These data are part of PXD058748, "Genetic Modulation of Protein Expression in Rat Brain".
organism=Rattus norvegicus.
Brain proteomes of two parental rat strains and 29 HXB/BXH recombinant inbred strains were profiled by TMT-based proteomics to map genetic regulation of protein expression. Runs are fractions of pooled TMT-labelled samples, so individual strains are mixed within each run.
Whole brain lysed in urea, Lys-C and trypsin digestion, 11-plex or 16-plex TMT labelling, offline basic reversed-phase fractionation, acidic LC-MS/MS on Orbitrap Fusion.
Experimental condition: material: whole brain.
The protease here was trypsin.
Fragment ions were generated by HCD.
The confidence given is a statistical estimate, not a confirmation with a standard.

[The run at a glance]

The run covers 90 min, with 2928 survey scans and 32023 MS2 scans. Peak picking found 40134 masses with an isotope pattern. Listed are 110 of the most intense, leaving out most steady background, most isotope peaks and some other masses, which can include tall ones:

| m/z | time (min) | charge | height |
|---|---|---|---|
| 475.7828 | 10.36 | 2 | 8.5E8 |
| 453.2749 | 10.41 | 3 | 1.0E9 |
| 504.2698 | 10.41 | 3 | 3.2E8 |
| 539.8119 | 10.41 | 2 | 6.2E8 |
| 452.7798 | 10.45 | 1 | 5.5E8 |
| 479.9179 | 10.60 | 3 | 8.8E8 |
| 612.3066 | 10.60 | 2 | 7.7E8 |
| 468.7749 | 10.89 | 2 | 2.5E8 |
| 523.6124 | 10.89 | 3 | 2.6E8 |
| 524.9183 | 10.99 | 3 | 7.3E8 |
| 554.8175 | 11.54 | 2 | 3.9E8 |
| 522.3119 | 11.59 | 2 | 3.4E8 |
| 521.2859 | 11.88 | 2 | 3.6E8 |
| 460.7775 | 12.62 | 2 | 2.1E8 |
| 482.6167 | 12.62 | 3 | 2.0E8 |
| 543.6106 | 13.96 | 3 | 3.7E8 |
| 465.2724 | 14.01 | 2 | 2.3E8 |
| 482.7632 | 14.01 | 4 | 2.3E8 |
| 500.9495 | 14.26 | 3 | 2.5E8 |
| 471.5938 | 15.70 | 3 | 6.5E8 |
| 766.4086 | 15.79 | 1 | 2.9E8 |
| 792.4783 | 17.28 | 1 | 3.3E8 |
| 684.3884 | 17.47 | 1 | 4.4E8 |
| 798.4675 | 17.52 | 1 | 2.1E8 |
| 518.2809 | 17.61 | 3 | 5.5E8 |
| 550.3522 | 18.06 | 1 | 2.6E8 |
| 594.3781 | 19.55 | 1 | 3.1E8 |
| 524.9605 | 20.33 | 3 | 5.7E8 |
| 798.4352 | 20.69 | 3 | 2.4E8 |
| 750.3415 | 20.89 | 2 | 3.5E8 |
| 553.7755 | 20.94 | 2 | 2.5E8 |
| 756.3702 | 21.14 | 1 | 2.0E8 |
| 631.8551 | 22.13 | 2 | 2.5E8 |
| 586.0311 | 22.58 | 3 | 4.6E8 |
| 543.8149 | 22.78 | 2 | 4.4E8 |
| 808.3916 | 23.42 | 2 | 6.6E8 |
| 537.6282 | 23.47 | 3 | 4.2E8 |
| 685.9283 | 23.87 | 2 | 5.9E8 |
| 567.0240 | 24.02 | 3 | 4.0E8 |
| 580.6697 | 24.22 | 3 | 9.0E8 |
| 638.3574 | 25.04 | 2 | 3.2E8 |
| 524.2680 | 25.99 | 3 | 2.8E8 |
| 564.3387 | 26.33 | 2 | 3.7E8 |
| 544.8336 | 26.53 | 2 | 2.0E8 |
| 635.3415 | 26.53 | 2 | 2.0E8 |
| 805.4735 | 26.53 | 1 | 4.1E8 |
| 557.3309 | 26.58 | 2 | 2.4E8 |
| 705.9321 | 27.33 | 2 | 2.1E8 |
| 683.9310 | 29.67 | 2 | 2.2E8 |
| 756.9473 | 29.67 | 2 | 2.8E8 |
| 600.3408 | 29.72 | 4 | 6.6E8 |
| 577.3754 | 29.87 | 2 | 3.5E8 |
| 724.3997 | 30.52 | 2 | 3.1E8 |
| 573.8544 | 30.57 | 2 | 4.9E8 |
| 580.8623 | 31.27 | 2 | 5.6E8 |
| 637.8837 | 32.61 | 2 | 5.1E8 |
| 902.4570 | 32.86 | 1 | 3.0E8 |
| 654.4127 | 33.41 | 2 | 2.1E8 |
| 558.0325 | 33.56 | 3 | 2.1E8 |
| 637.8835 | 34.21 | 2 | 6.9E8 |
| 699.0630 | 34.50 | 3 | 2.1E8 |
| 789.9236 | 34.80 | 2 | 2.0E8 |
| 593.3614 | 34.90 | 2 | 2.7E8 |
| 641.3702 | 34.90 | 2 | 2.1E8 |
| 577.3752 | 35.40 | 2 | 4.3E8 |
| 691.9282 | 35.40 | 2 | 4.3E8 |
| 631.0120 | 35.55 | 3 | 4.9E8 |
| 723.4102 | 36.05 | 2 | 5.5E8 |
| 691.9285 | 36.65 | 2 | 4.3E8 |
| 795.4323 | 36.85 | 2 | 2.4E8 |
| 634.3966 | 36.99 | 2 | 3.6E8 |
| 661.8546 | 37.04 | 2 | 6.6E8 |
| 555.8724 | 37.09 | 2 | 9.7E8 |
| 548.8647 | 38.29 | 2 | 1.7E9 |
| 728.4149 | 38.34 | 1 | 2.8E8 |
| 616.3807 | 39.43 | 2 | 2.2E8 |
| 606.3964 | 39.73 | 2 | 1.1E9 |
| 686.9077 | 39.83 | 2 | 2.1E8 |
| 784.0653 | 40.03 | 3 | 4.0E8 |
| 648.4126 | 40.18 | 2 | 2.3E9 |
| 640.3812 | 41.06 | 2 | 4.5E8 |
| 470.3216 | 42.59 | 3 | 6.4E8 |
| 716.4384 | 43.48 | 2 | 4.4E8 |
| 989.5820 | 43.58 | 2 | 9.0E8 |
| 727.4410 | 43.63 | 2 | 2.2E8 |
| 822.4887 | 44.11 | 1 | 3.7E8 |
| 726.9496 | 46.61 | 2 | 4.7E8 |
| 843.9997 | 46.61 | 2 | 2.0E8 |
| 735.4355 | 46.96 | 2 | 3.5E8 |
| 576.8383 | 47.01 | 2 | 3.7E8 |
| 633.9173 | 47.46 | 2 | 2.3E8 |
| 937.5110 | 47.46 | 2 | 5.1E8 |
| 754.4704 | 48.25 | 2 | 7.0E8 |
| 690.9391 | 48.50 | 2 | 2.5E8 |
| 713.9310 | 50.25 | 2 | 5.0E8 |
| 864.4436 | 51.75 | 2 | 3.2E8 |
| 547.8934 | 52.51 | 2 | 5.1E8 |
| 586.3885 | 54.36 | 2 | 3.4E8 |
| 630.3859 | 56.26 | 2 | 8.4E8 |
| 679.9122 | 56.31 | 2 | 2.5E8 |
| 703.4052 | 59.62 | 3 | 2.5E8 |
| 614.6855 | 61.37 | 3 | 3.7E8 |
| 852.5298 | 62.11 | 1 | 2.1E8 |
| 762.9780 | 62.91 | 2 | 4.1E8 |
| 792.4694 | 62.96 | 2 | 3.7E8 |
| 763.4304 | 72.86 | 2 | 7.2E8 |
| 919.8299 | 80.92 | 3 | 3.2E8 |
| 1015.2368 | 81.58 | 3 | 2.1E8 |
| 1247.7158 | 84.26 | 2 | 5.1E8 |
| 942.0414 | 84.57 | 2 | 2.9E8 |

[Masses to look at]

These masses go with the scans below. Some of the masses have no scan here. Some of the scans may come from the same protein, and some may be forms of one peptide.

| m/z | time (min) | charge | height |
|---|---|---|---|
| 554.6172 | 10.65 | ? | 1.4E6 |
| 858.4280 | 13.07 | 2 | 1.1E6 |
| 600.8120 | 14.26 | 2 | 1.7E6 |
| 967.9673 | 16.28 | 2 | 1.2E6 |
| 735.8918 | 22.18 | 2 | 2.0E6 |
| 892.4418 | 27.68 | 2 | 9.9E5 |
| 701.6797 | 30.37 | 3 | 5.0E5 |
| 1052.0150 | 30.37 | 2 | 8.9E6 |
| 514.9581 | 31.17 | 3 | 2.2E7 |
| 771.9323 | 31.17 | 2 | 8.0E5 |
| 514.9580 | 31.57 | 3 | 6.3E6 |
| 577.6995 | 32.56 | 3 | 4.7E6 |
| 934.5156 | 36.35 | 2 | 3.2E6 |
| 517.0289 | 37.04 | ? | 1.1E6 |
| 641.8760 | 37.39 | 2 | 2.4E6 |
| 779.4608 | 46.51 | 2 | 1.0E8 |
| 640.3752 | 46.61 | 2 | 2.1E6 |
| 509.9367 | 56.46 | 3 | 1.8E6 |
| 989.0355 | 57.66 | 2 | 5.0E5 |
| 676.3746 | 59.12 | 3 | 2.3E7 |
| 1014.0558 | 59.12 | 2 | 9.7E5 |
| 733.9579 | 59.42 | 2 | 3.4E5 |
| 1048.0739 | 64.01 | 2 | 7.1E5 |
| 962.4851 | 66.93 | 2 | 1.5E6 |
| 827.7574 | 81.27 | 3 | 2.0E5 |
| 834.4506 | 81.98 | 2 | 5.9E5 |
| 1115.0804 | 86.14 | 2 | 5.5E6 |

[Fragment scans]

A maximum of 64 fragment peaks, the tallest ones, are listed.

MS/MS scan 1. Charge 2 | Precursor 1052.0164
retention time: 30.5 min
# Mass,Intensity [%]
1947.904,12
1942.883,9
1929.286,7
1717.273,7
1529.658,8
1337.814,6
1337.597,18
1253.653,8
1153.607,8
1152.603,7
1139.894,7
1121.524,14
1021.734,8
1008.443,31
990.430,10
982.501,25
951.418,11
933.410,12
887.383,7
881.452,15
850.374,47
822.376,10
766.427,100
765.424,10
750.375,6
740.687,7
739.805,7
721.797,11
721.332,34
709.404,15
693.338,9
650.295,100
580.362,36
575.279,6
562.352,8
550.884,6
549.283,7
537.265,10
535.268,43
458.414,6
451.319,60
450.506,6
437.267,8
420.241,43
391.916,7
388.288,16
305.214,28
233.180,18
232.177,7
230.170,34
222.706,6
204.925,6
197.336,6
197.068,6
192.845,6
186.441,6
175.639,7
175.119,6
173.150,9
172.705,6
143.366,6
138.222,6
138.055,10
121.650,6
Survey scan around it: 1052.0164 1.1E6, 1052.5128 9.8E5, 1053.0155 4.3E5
Matched peaks: 305.214: tag ion, 420.241: b1, 451.319: y1, 535.268: b2, 562.352: y2-H2O, 580.362: y2, 650.295: b3, 693.338: a4, 709.404: y3, 721.332: b4, 766.427: y4, 822.376: a5, 850.374: b5, 881.452: y5, 933.410: b6-H2O, 951.418: b6, 982.501: y6, 990.430: b7-H2O, 1008.443: b7, 1121.524: b8, 1152.603: y8, 1153.607: y8 iso1, 1253.653: y9, 1337.597: b10
Ranked matches:
1. (tmtpro)-DDDAETGLTDGEEK(tmtpro) (confidence 99%)

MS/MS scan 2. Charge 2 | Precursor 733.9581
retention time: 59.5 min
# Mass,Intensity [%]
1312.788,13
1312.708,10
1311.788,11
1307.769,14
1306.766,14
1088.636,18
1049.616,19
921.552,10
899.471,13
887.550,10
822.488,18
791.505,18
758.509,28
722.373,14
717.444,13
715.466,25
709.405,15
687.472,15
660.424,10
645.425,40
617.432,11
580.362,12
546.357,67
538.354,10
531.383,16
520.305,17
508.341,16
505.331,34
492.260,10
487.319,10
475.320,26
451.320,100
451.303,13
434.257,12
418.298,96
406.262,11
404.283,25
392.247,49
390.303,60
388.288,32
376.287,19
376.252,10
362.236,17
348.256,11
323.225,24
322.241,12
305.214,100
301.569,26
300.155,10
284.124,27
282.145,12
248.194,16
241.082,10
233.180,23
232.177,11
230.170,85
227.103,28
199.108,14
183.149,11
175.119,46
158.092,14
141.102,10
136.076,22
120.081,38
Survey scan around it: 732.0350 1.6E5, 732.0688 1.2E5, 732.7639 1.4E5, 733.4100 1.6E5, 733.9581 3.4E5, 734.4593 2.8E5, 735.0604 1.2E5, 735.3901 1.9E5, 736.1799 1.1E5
Matched peaks: 305.214: tag ion, 390.303: a1, 418.298: b1, 451.320: y1, 546.357: b2, 580.362: y2, 617.432: a3, 645.425: b3, 709.405: y3, 758.509: b4, 822.488: y4, 887.550: b5, 921.552: y5, 1049.616: y6
Ranked matches:
1. (tmtpro)-LQVLEEK(tmtpro) (confidence 99%)

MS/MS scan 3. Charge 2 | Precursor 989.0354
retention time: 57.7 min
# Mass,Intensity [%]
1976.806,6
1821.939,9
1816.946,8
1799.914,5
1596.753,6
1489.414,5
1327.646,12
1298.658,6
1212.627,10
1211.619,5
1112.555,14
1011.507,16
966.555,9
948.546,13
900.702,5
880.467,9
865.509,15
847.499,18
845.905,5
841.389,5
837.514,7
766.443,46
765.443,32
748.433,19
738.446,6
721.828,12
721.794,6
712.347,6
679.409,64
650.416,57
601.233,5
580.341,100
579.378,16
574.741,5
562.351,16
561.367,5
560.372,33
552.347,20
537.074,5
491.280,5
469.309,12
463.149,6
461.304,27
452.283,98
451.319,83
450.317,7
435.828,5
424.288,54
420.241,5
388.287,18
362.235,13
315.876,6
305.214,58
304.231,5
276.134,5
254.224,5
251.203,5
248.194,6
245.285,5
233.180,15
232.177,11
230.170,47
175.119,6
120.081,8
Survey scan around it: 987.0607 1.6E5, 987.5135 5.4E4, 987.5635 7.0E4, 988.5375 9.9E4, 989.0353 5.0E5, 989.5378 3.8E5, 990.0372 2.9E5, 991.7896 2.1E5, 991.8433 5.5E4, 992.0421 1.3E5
Matched peaks: 120.081: imm F, 305.214: tag ion, 424.288: a1, 451.319: y1, 452.283: b1, 463.149: int. TMDD, 552.347: a2, 561.367: y2-H2O, 562.351: y2-NH3, 579.378: y2, 580.341: b2, 650.416: y3, 679.409: b3, 738.446: a4, 748.433: b4-H2O, 765.443: y4, 766.443: b4, 837.514: a5, 847.499: b5-H2O, 865.509: b5, 880.467: y5, 948.546: b6-H2O, 966.555: b6, 1011.507: y6, 1112.555: y7, 1211.619: y8, 1212.627: b8, 1298.658: y9, 1327.646: b9
Ranked matches:
1. (tmtpro)-FQVSVTMDDAQK(tmtpro) (confidence 99%)

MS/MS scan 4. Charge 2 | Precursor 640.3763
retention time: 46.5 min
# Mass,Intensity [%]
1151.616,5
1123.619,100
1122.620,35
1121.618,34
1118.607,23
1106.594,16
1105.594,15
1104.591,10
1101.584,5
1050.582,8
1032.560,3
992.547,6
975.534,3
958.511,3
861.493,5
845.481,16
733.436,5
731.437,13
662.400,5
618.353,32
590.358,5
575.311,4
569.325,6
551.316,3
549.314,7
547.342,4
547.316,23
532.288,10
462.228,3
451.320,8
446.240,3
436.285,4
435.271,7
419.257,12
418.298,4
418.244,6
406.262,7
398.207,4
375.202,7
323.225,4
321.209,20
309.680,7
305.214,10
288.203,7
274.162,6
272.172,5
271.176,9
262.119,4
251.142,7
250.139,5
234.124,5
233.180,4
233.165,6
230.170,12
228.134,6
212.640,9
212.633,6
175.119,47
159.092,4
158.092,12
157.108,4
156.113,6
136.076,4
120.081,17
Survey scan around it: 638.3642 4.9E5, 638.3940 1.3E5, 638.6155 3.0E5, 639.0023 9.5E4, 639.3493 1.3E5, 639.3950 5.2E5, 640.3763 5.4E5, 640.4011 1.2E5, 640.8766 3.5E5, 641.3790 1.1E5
Matched peaks: 120.081: imm F, 157.108: y1-H2O, 158.092: y1-NH3, 175.119: y1, 271.176: y2-NH3, 288.203: y2, 305.214: tag ion, 375.202: int. INF, 418.244: y3-NH3, 419.257: b1, 435.271: y3, 446.240: int. AINF, 532.288: y4-NH3, 547.316: b2, 549.314: y4, 590.358: a3, 618.353: b3, 662.400: y5, 731.437: b4, 733.436: y6, 845.481: b5, 861.493: y7, 992.547: b6
Ranked matches:
1. (tmtpro)-NQAINFLR (confidence 99%)

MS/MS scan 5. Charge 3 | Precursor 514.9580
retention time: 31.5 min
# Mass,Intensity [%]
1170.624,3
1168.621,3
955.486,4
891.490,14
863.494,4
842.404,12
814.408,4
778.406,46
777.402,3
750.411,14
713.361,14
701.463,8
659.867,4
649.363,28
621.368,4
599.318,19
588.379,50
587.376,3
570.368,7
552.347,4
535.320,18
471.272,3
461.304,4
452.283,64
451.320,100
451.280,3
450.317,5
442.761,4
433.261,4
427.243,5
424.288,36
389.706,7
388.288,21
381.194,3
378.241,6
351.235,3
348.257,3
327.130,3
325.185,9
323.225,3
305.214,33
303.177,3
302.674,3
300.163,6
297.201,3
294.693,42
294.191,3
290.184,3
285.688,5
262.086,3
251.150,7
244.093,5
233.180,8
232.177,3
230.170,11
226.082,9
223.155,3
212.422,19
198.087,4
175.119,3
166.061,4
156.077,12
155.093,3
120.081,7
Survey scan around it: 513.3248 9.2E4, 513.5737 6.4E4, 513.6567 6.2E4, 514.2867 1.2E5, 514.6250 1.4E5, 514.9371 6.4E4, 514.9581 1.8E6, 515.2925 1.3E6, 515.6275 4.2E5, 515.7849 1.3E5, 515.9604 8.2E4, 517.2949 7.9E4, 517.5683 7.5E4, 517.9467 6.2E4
Matched peaks: 120.081: imm F, 223.155: int. LH-CO, 226.082: int. NE-H2O, 244.093: int. NE, 251.150: int. LH, 262.086: int. M(ox)N, 294.693: y2 2+, 305.214: tag ion, 351.235: y3 2+, 424.288: a1, 451.320: y1, 452.283: b1, 535.320: b2-CH4SO, 570.368: y2-H2O, 588.379: y2, 599.318: b2, 649.363: b3-CH4SO, 701.463: y3, 713.361: b3, 778.406: b4-CH4SO, 814.408: a4, 842.404: b4, 891.490: b5-CH4SO, 955.486: b5
Ranked matches:
1. (tmtpro)-FM(ox)NELHK(tmtpro) (confidence 99%)

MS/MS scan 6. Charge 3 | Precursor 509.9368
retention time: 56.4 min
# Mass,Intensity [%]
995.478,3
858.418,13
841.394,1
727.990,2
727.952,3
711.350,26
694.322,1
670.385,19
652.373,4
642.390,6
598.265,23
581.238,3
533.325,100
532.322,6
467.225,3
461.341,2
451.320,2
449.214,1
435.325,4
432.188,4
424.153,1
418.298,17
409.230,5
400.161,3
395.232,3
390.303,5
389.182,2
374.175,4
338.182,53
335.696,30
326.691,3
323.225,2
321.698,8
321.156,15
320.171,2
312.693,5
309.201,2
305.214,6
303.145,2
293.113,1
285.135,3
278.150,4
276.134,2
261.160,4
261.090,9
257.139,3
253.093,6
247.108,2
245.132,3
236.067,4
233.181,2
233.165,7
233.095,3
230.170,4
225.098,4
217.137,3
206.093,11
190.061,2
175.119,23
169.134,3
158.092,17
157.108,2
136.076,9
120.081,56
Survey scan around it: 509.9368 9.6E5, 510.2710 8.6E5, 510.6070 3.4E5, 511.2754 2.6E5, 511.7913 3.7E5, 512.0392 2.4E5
Matched peaks: 120.081: imm F, 136.076: imm Y, 157.108: y1-H2O, 158.092: y1-NH3, 175.119: y1, 217.137: int. IM-CO, 225.098: int. DH-CO, 233.095: int. ME-CO, 233.165: int. FI-CO, 245.132: int. IM, 253.093: int. DH, 257.139: int. HF-CO, 261.090: int. ME, 261.160: int. FI, 285.135: int. HF, 293.113: int. EY, 305.214: tag ion, 320.171: y2-H2O, 321.156: y2-NH3, 326.691: b3-H2O 2+, 335.696: b3 2+, 338.182: y2, 374.175: int. IME, 390.303: a1, 400.161: int. DHF, 409.230: b4 2+, 418.298: b1, 424.153: int. MEY, 449.214: y3-H2O, 467.225: y3, 533.325: b2, 581.238: y4-NH3, 598.265: y4, 642.390: a3, 652.373: b3-H2O, 670.385: b3, 694.322: y5-NH3, 711.350: y5, 841.394: y6-NH3, 858.418: y6, 995.478: y7
Ranked matches:
1. (tmtpro)-IDHFIMEYR (confidence 99%)

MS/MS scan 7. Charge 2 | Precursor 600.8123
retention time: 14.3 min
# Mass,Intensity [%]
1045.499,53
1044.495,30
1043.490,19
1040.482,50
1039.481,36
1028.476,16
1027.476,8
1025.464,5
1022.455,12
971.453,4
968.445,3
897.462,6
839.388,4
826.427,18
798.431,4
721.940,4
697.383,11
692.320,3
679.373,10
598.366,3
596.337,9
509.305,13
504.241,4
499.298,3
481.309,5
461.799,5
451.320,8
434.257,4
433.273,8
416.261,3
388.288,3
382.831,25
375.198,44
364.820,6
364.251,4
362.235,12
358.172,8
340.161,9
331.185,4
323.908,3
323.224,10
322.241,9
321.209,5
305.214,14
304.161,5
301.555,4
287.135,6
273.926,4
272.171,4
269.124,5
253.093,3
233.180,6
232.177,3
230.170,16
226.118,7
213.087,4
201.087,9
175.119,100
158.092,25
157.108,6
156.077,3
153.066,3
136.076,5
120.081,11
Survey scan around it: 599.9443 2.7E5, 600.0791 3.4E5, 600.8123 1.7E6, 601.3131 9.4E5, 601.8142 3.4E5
Matched peaks: 120.081: imm F, 157.108: y1-H2O, 158.092: y1-NH3, 175.119: y1, 287.135: y2-NH3, 304.161: y2, 305.214: tag ion, 358.172: y3-NH3, 362.235: b1, 375.198: y3, 481.309: a2, 504.241: y4, 509.305: b2, 596.337: b3, 679.373: b4-H2O, 692.320: y6, 697.383: b4, 798.431: a5, 826.427: b5, 839.388: y7, 897.462: b6
Ranked matches:
1. (tmtpro)-GFSTEAER (confidence 99%)

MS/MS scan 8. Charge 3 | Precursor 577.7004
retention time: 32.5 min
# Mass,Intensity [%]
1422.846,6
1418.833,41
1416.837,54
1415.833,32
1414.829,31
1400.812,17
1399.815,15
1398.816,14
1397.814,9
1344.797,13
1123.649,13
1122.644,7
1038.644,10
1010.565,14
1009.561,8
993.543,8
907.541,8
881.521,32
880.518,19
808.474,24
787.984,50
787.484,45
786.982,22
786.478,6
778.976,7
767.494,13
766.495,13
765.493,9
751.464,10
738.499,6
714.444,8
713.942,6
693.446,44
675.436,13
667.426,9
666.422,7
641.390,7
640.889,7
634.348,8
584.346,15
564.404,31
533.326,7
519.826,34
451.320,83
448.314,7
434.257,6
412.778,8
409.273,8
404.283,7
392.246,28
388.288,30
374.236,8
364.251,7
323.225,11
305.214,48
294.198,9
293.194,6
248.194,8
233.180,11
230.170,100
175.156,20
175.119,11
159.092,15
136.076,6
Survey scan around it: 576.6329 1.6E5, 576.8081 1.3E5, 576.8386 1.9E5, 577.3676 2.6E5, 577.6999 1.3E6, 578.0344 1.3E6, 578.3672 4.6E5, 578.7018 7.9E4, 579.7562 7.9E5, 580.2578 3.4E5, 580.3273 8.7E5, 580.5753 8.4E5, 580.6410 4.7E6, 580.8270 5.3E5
Matched peaks: 305.214: tag ion, 364.251: a1, 392.246: b1, 412.778: b2 2+, 451.320: y1, 519.826: b4 2+, 564.404: y2, 584.346: b5 2+, 640.889: b6 2+, 641.390: b6 2+ iso1, 675.436: y3-H2O, 693.446: y3, 808.474: y4, 907.541: y5, 1038.644: b4
Ranked matches:
1. (tmtpro)-SK(tmtpro)VDELK(tmtpro) (confidence 99%)

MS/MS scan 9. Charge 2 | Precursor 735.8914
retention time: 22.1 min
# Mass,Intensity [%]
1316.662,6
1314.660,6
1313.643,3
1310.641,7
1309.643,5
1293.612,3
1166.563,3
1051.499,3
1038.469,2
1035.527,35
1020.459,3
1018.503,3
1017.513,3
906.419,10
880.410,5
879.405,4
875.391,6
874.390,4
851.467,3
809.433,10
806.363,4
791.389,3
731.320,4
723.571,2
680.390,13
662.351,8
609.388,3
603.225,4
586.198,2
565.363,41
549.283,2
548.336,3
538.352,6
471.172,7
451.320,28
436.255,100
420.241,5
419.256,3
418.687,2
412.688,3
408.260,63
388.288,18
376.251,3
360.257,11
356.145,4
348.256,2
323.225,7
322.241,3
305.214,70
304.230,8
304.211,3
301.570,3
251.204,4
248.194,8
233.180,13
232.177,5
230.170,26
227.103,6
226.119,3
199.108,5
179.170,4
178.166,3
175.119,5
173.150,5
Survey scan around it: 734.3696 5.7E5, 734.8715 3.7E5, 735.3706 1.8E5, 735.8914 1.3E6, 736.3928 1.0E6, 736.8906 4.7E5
Matched peaks: 199.108: int. PE-CO, 227.103: int. PE, 305.214: tag ion, 356.145: int. PEE, 408.260: a1, 436.255: b1, 451.320: y1, 471.172: int. PEED, 548.336: y2-NH3, 565.363: y2, 662.351: b3, 680.390: y3, 791.389: b4, 809.433: y4, 906.419: b5, 1017.513: y6-H2O, 1018.503: y6-NH3, 1020.459: b6, 1035.527: y6
Ranked matches:
1. (tmtpro)-MPEEDNK(tmtpro) (confidence 95%)

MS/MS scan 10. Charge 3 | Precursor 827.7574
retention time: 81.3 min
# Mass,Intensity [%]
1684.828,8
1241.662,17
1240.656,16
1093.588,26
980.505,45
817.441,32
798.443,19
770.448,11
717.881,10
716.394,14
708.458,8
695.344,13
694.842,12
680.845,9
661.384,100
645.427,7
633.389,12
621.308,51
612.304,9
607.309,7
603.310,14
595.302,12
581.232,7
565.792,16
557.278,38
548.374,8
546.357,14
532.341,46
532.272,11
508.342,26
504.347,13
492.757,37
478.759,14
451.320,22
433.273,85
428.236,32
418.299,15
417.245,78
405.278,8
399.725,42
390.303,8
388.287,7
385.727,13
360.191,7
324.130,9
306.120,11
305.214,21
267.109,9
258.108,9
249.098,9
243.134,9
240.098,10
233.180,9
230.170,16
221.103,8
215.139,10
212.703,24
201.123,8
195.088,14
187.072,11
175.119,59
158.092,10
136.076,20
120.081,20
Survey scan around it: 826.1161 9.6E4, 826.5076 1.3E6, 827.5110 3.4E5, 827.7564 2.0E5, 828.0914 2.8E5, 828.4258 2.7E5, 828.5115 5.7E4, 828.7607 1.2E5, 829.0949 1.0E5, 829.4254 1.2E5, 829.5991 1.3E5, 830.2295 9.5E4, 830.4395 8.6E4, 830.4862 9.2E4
Matched peaks: 120.081: imm F, 136.076: imm Y, 158.092: y1-NH3, 175.119: y1, 187.072: int. GE, 195.088: int. HG, 215.139: int. TL, 240.098: int. EQ-H2O, 243.134: int. LE, 249.098: int. EH-H2O, 258.108: int. EQ, 267.109: int. EH, 305.214: tag ion, 306.120: int. EHG-H2O, 324.130: int. EHG, 399.725: b4 2+, 405.278: a1, 417.245: y3, 428.236: b5 2+, 433.273: b1, 492.757: b6 2+, 504.347: a2, 532.272: y4, 532.341: b2, 557.278: b7 2+, 603.310: y5, 612.304: b8-H2O 2+, 621.308: b8 2+, 633.389: a3, 661.384: b3, 694.842: b9 2+, 695.344: b9 2+ iso1, 716.394: y6, 770.448: a4, 798.443: b4, 817.441: y7, 980.505: y8, 1093.588: y9, 1240.656: y10, 1241.662: y10 iso1
Ranked matches:
1. (tmtpro)-QVEHGEEQFLYTLADLER (confidence 99%)

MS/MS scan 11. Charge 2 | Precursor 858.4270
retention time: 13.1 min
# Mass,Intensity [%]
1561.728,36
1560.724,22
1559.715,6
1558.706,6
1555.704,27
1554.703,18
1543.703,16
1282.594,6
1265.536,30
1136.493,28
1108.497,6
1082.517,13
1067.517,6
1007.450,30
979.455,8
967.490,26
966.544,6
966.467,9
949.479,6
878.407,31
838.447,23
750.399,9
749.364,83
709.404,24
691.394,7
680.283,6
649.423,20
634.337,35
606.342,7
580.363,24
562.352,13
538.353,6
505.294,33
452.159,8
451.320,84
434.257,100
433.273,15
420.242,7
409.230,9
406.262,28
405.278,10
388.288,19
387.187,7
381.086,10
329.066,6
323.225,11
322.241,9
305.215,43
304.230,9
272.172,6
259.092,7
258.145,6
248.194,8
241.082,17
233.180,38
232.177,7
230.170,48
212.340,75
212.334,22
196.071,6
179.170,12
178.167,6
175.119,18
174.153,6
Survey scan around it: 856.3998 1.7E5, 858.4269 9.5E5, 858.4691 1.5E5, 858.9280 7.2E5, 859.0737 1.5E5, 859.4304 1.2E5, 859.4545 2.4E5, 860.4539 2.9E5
Matched peaks: 241.082: int. EE-H2O, 259.092: int. EE, 305.215: tag ion, 406.262: a1, 434.257: b1, 451.320: y1, 505.294: b2, 562.352: y2-H2O, 580.363: y2, 606.342: a3, 634.337: b3, 691.394: y3-H2O, 709.404: y3, 749.364: b4, 838.447: y4, 878.407: b5, 949.479: y5-H2O, 967.490: y5, 979.455: a6, 1007.450: b6, 1082.517: y6, 1108.497: a7, 1136.493: b7, 1265.536: b8, 1282.594: y8
Ranked matches:
1. (tmtpro)-EAEDEEEEK(tmtpro) (confidence 99%)
Probably co-isolated: (tmtpro)-QSTESETPTK(tmtpro), charge 2, m/z 858.47; its peaks: 649.423: y3, 750.399: b4, 966.467: b6, 966.544: y6, 1067.517: b7

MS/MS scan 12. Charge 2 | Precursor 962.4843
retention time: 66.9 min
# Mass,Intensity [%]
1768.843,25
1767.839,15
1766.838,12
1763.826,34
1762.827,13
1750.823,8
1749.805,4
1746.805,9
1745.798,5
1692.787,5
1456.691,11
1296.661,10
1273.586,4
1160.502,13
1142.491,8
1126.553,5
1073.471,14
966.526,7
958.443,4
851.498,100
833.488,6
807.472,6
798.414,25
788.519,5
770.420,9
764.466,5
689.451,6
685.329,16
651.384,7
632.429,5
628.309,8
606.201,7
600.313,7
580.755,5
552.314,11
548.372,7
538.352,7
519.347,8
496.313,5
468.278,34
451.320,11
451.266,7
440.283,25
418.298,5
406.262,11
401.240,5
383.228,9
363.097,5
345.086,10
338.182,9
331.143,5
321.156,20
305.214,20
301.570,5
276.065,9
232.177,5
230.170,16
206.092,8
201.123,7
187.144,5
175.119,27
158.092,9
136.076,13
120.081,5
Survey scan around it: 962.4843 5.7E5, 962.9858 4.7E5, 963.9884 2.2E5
Matched peaks: 136.076: imm Y, 158.092: y1-NH3, 175.119: y1, 201.123: int. SI, 276.065: int. C(cam)D, 305.214: tag ion, 321.156: y2-NH3, 331.143: int. C(cam)GL, 338.182: y2, 345.086: int. C(cam)DS-H2O, 363.097: int. C(cam)DS, 401.240: int. SIVT, 440.283: a1, 451.266: y3, 468.278: b1, 552.314: y4, 600.313: a2, 628.309: b2, 651.384: y5, 685.329: b3, 764.466: y6, 770.420: a4, 798.414: b4, 833.488: y7-H2O, 851.498: y7, 958.443: b5, 966.526: y8, 1073.471: b6, 1126.553: y9, 1142.491: b7-H2O, 1160.502: b7, 1273.586: b8, 1296.661: y11, 1456.691: y12
Ranked matches:
1. (tmtpro)-YC(cam)GLC(cam)DSIVTIYR (confidence 99%)

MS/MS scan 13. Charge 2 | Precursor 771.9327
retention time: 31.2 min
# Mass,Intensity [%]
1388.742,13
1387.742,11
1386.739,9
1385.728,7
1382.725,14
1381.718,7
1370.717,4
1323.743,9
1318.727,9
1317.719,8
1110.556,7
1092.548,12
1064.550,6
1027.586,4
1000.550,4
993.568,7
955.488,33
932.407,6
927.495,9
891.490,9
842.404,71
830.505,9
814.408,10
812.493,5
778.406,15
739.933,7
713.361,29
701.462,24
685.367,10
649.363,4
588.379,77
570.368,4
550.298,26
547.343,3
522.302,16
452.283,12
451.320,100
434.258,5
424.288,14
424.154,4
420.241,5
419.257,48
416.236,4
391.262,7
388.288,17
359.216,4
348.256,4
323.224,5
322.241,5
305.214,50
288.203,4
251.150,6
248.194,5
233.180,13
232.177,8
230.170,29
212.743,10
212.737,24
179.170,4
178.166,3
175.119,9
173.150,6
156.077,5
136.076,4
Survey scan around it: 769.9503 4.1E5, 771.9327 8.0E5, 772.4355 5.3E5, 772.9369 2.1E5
Matched peaks: 136.076: imm Y, 251.150: int. LH, 305.214: tag ion, 391.262: a1, 419.257: b1, 424.154: int. MYE, 451.320: y1, 522.302: a2, 550.298: b2, 570.368: y2-H2O, 588.379: y2, 685.367: a3, 701.462: y3, 713.361: b3, 812.493: y4-H2O, 814.408: a4, 830.505: y4, 842.404: b4, 927.495: a5, 955.488: b5, 993.568: y5, 1064.550: a6, 1092.548: b6
Ranked matches:
1. (tmtpro)-NMYELHK(tmtpro) (confidence 99%)

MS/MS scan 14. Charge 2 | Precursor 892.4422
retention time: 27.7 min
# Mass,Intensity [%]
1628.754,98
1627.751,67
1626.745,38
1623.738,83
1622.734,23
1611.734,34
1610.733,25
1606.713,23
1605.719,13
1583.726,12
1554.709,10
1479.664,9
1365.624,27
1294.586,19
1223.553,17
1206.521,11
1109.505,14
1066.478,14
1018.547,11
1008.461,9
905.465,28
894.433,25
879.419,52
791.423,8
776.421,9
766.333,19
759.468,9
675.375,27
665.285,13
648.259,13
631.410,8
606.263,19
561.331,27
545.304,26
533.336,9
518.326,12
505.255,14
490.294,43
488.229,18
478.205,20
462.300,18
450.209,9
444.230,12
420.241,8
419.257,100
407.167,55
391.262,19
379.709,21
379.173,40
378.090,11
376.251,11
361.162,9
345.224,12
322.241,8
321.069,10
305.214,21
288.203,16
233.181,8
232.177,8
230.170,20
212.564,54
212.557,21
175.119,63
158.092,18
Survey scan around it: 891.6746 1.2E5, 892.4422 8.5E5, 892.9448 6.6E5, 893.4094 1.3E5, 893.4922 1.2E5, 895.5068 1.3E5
Matched peaks: 158.092: y1-NH3, 175.119: y1, 288.203: y2, 305.214: tag ion, 321.069: int. C(cam)C(cam), 345.224: y3, 378.090: int. C(cam)C(cam)G, 391.262: a1, 419.257: b1, 462.300: a2, 488.229: y4-NH3, 490.294: b2, 505.255: y4, 533.336: a3, 561.331: b3, 648.259: y5-NH3, 665.285: y5, 675.375: b4, 766.333: y6, 776.421: b5, 879.419: y7, 905.465: b6, 1008.461: y8, 1018.547: b7, 1109.505: y9, 1206.521: y10-NH3, 1223.553: y10, 1294.586: y11, 1365.624: y12, 1479.664: b11-NH3
Ranked matches:
1. (tmtpro)-NAANTELTC(cam)C(cam)GIR (confidence 99%)

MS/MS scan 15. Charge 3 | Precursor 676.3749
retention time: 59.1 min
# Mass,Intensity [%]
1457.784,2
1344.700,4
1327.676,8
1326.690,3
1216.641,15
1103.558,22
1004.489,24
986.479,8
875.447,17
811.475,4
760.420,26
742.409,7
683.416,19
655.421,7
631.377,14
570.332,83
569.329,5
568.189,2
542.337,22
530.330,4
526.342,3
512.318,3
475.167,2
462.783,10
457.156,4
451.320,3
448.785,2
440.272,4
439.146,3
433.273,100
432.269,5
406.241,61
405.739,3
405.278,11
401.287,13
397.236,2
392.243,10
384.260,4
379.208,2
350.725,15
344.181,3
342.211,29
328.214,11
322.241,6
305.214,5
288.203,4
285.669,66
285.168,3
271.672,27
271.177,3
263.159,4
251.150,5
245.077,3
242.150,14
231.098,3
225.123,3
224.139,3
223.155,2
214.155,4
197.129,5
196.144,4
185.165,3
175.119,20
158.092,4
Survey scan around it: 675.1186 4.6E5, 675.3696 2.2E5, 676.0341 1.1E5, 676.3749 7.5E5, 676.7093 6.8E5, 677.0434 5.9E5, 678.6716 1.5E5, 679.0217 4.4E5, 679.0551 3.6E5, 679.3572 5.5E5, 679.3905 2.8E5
Matched peaks: 158.092: y1-NH3, 175.119: y1, 214.155: int. LQ-CO, 223.155: int. HL-CO, 231.098: int. ET, 242.150: int. LQ, 245.077: int. ED, 251.150: int. HL, 271.177: y2-NH3, 285.669: b2 2+, 288.203: y2, 305.214: tag ion, 342.211: b3 2+, 344.181: int. TEL, 379.208: int. HLQ, 384.260: y3-NH3, 397.236: b4-H2O 2+, 401.287: y3, 405.278: a1, 406.241: b4 2+, 433.273: b1, 462.783: b5 2+, 475.167: int. EDET, 512.318: b6 2+, 530.330: y4, 542.337: a2, 570.332: b2, 631.377: y5, 655.421: a3, 683.416: b3, 742.409: y6-H2O, 760.420: y6, 811.475: b4, 875.447: y7, 986.479: y8-H2O, 1004.489: y8, 1103.558: y9, 1216.641: y10, 1326.690: y11-H2O, 1327.676: y11-NH3, 1344.700: y11, 1457.784: y12
Ranked matches:
1. (tmtpro)-QHLQLVEDETELLR (confidence 99%)

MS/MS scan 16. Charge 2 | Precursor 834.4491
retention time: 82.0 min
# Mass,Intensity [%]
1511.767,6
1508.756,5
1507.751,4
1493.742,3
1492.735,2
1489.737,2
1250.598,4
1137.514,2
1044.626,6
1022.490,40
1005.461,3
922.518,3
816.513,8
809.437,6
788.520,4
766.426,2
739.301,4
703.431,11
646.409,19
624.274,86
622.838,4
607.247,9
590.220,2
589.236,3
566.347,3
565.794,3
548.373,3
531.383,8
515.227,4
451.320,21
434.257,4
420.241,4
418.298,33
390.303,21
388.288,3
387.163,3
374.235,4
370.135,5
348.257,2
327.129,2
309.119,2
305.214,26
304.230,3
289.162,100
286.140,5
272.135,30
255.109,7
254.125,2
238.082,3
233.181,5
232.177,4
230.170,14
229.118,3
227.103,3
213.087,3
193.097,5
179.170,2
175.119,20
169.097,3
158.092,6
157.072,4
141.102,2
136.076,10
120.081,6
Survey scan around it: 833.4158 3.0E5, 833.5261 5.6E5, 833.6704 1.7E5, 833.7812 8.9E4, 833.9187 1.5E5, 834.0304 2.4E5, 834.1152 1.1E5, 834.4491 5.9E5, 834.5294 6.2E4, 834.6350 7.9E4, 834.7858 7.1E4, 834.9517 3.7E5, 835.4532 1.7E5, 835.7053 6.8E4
Matched peaks: 136.076: imm Y, 158.092: y1-NH3, 175.119: y1, 229.118: int. LD, 272.135: y2-NH3, 286.140: int. LDG, 289.162: y2, 305.214: tag ion, 387.163: y3-NH3, 390.303: a1, 418.298: b1, 531.383: b2, 607.247: y5-NH3, 624.274: y5, 646.409: b3, 703.431: b4, 739.301: y6, 788.520: a5, 816.513: b5, 1005.461: y9-NH3, 1022.490: y9, 1044.626: b7, 1137.514: y10, 1250.598: y11
Ranked matches:
1. (tmtpro)-ILDGLLDGYDNR (confidence 99%)

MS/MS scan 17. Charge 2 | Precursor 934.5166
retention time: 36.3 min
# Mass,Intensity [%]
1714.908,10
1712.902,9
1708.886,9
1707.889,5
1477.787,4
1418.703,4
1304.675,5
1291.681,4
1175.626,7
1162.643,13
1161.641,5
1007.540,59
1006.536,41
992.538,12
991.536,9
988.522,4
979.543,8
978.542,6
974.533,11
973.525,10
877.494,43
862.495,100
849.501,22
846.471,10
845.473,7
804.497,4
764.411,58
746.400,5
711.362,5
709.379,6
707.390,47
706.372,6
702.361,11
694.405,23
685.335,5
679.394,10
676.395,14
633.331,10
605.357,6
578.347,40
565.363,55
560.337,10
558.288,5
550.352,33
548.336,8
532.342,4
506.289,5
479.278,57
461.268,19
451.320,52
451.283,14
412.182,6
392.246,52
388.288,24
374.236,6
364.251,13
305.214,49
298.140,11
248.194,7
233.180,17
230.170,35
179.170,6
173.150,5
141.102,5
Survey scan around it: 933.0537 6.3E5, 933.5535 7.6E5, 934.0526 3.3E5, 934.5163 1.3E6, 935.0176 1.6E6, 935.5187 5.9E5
Matched peaks: 298.140: int. EPA, 305.214: tag ion, 364.251: a1, 392.246: b1, 412.182: int. PAEN, 451.283: a2, 451.320: y1, 461.268: b2-H2O, 479.278: b2, 548.336: y2-NH3, 550.352: a3, 560.337: b3-H2O, 565.363: y2, 578.347: b3, 676.395: y3-H2O, 679.394: a4, 694.405: y3, 707.390: b4, 746.400: b5-H2O, 764.411: b5, 845.473: y5-NH3, 849.501: a6, 862.495: y5, 877.494: b6, 973.525: y6-H2O, 974.533: y6-H2O iso1, 978.542: a7, 988.522: b7-H2O, 991.536: y6, 1006.536: b7, 1161.641: y8
Ranked matches:
1. (tmtpro)-SSVEGLEPAENK(tmtpro) (confidence 99%)

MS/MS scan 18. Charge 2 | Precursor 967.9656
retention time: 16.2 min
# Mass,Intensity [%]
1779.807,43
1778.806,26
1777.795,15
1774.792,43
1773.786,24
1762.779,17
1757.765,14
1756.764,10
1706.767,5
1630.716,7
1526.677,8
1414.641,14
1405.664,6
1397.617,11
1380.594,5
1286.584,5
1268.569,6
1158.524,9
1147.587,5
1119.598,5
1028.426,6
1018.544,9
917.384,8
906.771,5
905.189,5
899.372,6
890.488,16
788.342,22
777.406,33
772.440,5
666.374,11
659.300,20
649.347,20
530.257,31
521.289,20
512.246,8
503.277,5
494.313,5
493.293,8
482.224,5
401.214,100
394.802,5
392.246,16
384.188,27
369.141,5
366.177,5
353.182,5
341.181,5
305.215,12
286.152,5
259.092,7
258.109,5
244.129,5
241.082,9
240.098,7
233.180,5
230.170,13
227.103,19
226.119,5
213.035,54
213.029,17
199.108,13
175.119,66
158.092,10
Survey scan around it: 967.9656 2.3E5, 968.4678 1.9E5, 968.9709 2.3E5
Matched peaks: 158.092: y1-NH3, 175.119: y1, 199.108: int. EP-CO, 227.103: int. EP, 240.098: int. EQ-H2O, 241.082: int. EE-H2O, 258.109: int. EQ, 259.092: int. EE, 286.152: y2-H2O, 305.215: tag ion, 384.188: y3-NH3, 392.246: b1, 401.214: y3, 493.293: a2, 503.277: b2-H2O, 512.246: y4-H2O, 521.289: b2, 530.257: y4, 649.347: b3, 659.300: y5, 777.406: b4, 788.342: y6, 890.488: b5, 899.372: y7-H2O, 917.384: y7, 1018.544: b6, 1028.426: y8-NH3, 1119.598: a7, 1147.587: b7, 1158.524: y9, 1268.569: y10-H2O, 1286.584: y10, 1397.617: y11-NH3, 1405.664: b9, 1414.641: y11
Ranked matches:
1. (tmtpro)-SEQQLQEEEEPER (confidence 99%)

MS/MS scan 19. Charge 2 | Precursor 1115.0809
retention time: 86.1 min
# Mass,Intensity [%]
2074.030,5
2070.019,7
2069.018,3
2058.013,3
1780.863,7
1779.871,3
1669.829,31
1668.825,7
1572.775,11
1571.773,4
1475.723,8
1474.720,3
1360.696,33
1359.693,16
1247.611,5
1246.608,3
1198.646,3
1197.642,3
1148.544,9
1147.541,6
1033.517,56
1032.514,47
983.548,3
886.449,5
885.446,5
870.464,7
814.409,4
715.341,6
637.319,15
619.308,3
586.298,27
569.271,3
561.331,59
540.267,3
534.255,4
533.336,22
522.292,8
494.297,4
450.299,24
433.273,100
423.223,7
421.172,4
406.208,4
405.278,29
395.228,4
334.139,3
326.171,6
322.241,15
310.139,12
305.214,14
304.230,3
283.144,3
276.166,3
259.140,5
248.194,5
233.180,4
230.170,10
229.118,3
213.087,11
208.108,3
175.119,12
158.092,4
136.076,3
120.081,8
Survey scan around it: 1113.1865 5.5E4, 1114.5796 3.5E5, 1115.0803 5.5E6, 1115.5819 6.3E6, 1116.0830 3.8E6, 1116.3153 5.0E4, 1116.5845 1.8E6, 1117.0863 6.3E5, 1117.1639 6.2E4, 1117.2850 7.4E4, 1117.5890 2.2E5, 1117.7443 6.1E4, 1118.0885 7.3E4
Matched peaks: 120.081: imm F, 136.076: imm Y, 158.092: y1-NH3, 175.119: y1, 213.087: int. PD, 229.118: int. DL, 259.140: y2-NH3, 276.166: y2, 305.214: tag ion, 310.139: int. PPD, 326.171: int. PDL, 334.139: int. DFA, 405.278: a1, 406.208: y3-NH3, 423.223: int. PPDL, 433.273: b1, 522.292: int. PPDLV, 533.336: a2, 540.267: int. PDLVD, 561.331: b2, 569.271: y4-NH3, 586.298: y4, 637.319: int. PPDLVD, 715.341: y5, 814.409: y6, 870.464: b5, 885.446: y7, 886.449: y7 iso1, 983.548: b6, 1032.514: y8, 1033.517: y8 iso1, 1147.541: y9, 1148.544: y9 iso1, 1197.642: b8, 1198.646: b8 iso1, 1246.608: y10, 1359.693: y11, 1474.720: y12, 1571.773: y13, 1668.825: y14, 1779.871: y15-NH3
Ranked matches:
1. (tmtpro)-QQPPDLVDFAVEYFTR (confidence 99%)

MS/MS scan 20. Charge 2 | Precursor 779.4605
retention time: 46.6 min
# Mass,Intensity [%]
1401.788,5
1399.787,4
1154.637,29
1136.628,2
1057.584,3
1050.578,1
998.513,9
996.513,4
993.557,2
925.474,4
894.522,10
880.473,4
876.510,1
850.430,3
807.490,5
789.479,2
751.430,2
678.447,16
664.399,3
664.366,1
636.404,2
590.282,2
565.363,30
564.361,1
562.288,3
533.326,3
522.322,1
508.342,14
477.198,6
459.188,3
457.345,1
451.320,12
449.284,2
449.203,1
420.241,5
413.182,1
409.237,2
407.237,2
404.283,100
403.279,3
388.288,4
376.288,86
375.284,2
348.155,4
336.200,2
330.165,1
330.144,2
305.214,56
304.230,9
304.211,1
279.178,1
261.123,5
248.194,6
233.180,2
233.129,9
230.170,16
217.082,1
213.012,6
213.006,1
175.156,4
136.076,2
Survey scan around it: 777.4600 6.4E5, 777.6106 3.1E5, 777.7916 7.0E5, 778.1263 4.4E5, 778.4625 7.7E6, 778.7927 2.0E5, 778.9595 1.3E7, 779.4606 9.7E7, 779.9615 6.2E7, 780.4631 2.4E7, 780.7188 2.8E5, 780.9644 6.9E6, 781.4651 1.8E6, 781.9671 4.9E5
Matched peaks: 136.076: imm Y, 217.082: int. SE, 233.129: int. PY-CO, 261.123: int. PY, 305.214: tag ion, 330.144: int. PYS-H2O, 330.165: int. SEL, 348.155: int. PYS, 376.288: a1, 404.283: b1, 451.320: y1, 477.198: int. PYSE, 508.342: y2, 565.363: y3, 590.282: int. PYSEL, 636.404: a3, 664.399: b3, 678.447: y4, 751.430: b4, 789.479: y5-H2O, 807.490: y5, 876.510: y6-H2O, 880.473: b5, 894.522: y6, 993.557: b6, 1050.578: b7, 1057.584: y7, 1136.628: y8-H2O, 1154.637: y8
Ranked matches:
1. (tmtpro)-VPYSELGGK(tmtpro) (confidence 99%)

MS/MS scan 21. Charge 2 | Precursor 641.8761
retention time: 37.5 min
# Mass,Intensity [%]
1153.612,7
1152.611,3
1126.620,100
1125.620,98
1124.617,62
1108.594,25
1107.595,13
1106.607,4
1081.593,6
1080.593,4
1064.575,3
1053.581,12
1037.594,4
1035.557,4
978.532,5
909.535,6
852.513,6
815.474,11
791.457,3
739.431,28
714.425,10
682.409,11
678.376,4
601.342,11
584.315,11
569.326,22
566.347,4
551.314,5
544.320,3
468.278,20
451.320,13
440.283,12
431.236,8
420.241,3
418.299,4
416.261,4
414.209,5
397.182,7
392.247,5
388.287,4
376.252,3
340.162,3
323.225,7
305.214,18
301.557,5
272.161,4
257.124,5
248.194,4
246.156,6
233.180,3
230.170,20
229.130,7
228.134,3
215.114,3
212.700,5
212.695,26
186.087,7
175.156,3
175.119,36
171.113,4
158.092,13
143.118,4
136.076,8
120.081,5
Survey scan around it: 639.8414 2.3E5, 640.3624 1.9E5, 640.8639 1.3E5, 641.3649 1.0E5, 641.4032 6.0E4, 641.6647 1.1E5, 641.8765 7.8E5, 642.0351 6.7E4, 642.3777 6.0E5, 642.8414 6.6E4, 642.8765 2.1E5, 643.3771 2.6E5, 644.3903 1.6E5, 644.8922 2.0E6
Matched peaks: 136.076: imm Y, 158.092: y1-NH3, 175.119: y1, 228.134: int. GLG, 229.130: y2-NH3, 246.156: y2, 257.124: int. GQA, 272.161: int. TIG, 305.214: tag ion, 414.209: y4-NH3, 431.236: y4, 440.283: a1, 468.278: b1, 544.320: y5, 551.314: b2-H2O, 569.326: b2, 584.315: y6-NH3, 601.342: y6, 682.409: b3, 714.425: y7, 739.431: b4, 815.474: y8, 852.513: b5, 909.535: b6, 1037.594: b7
Ranked matches:
1. (tmtpro)-YTIGLGQAR (confidence 99%)

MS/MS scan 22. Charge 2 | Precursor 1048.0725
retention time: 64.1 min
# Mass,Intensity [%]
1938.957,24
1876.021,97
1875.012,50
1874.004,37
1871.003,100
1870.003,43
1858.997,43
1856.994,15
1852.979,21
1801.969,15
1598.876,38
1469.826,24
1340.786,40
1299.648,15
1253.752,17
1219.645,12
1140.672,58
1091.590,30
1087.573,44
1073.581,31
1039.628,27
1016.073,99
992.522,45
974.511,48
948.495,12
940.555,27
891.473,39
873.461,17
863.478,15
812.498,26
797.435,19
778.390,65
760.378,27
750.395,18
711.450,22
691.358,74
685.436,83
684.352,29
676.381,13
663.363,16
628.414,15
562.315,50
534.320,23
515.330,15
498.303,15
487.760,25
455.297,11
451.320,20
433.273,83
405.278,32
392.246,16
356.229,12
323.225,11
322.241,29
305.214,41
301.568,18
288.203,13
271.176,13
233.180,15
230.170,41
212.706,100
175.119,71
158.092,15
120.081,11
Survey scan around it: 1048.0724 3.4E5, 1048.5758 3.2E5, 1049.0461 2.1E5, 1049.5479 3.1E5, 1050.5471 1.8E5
Matched peaks: 158.092: y1-NH3, 175.119: y1, 271.176: y2-NH3, 288.203: y2, 305.214: tag ion, 405.278: a1, 433.273: b1, 498.303: y4-NH3, 515.330: y4, 534.320: a2, 562.315: b2, 628.414: y5, 663.363: a3, 691.358: b3, 711.450: y6-CH4SO, 750.395: a4, 760.378: b4-H2O, 778.390: b4, 812.498: y7-CH4SO, 863.478: a5, 873.461: b5-H2O, 891.473: b5, 940.555: y8-CH4SO, 974.511: b6-H2O, 992.522: b6, 1016.073: precursor-CH4SO 2+, 1039.628: y9-CH4SO, 1073.581: b7-H2O, 1091.590: b7, 1140.672: y10-CH4SO, 1219.645: b8, 1253.752: y11-CH4SO, 1340.786: y12-CH4SO, 1469.826: y13-CH4SO, 1598.876: y14-CH4SO
Ranked matches:
1. (tmtpro)-QEESITVQTM(ox)INILR (confidence 99%)

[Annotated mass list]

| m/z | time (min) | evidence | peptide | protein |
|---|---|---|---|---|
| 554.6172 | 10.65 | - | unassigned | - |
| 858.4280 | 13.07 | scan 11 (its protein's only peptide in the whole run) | (tmtpro)-EAEDEEEEK(tmtpro) | Taco1 (rests on one peptide) |
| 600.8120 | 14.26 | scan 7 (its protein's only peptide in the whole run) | (tmtpro)-GFSTEAER | Ttc27 (rests on one peptide) |
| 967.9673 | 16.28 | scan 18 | (tmtpro)-SEQQLQEEEEPER | Ralbp1 |
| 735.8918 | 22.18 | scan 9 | (tmtpro)-MPEEDNK(tmtpro) | Fsd1l |
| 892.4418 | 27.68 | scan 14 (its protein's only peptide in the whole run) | (tmtpro)-NAANTELTC(cam)C(cam)GIR | Armc6 (rests on one peptide) |
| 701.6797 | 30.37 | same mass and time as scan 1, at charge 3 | (tmtpro)-DDDAETGLTDGEEK(tmtpro) | Syt1 |
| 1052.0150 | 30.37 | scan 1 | (tmtpro)-DDDAETGLTDGEEK(tmtpro) | Syt1 |
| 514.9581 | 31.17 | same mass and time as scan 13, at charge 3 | (tmtpro)-NMYELHK(tmtpro) | Eif3f |
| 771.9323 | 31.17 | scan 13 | (tmtpro)-NMYELHK(tmtpro) | Eif3f |
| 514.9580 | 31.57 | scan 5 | (tmtpro)-FM(ox)NELHK(tmtpro) | Syt1 |
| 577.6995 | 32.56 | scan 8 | (tmtpro)-SK(tmtpro)VDELK(tmtpro) | Ralbp1 |
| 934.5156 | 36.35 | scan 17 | (tmtpro)-SSVEGLEPAENK(tmtpro) | Srp14 |
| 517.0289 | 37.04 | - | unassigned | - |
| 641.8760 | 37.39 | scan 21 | (tmtpro)-YTIGLGQAR | Hmgcs1 |
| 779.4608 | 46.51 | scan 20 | (tmtpro)-VPYSELGGK(tmtpro) | Syt1 |
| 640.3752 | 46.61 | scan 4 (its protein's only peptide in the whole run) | (tmtpro)-NQAINFLR | Chmp1b2 (rests on one peptide) |
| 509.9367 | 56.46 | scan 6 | (tmtpro)-IDHFIMEYR | Fsd1l |
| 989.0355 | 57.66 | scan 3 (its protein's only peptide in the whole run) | (tmtpro)-FQVSVTMDDAQK(tmtpro) | Wnk1 (rests on one peptide) |
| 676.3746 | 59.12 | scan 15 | (tmtpro)-QHLQLVEDETELLR | Mtcl3 |
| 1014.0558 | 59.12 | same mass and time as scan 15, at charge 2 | (tmtpro)-QHLQLVEDETELLR | Mtcl3 |
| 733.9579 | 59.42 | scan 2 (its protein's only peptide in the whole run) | (tmtpro)-LQVLEEK(tmtpro) | Cep85l (rests on one peptide) |
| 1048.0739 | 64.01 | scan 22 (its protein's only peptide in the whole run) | (tmtpro)-QEESITVQTM(ox)INILR | Scrn1 (rests on one peptide) |
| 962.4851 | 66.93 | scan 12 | (tmtpro)-YC(cam)GLC(cam)DSIVTIYR | Mtch2 |
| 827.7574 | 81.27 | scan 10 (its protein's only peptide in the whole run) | (tmtpro)-QVEHGEEQFLYTLADLER | Gmeb1 (rests on one peptide) |
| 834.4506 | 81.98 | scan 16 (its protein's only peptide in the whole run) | (tmtpro)-ILDGLLDGYDNR | Gabra5 (rests on one peptide) |
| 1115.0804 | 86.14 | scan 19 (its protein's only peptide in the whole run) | (tmtpro)-QQPPDLVDFAVEYFTR | Prkar2a (rests on one peptide) |

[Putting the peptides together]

- Scans 1, 5 and 20: 3 peptides of Synaptotagmin-1 (Syt1, P21707). These scans cover residues 46-52, 120-133 and 214-222 of its 421 residues.
- Scans 6 and 9: 2 peptides of Fibronectin type III and SPRY domain containing 1-like (Fsd1l, A0A0G2JZ60). These scans cover residues 188-203 of its 508 residues.
- Scans 8 and 18: 2 peptides of RalA-binding protein 1 (Ralbp1, Q62796). These scans cover residues 238-244 and 600-612 of its 647 residues.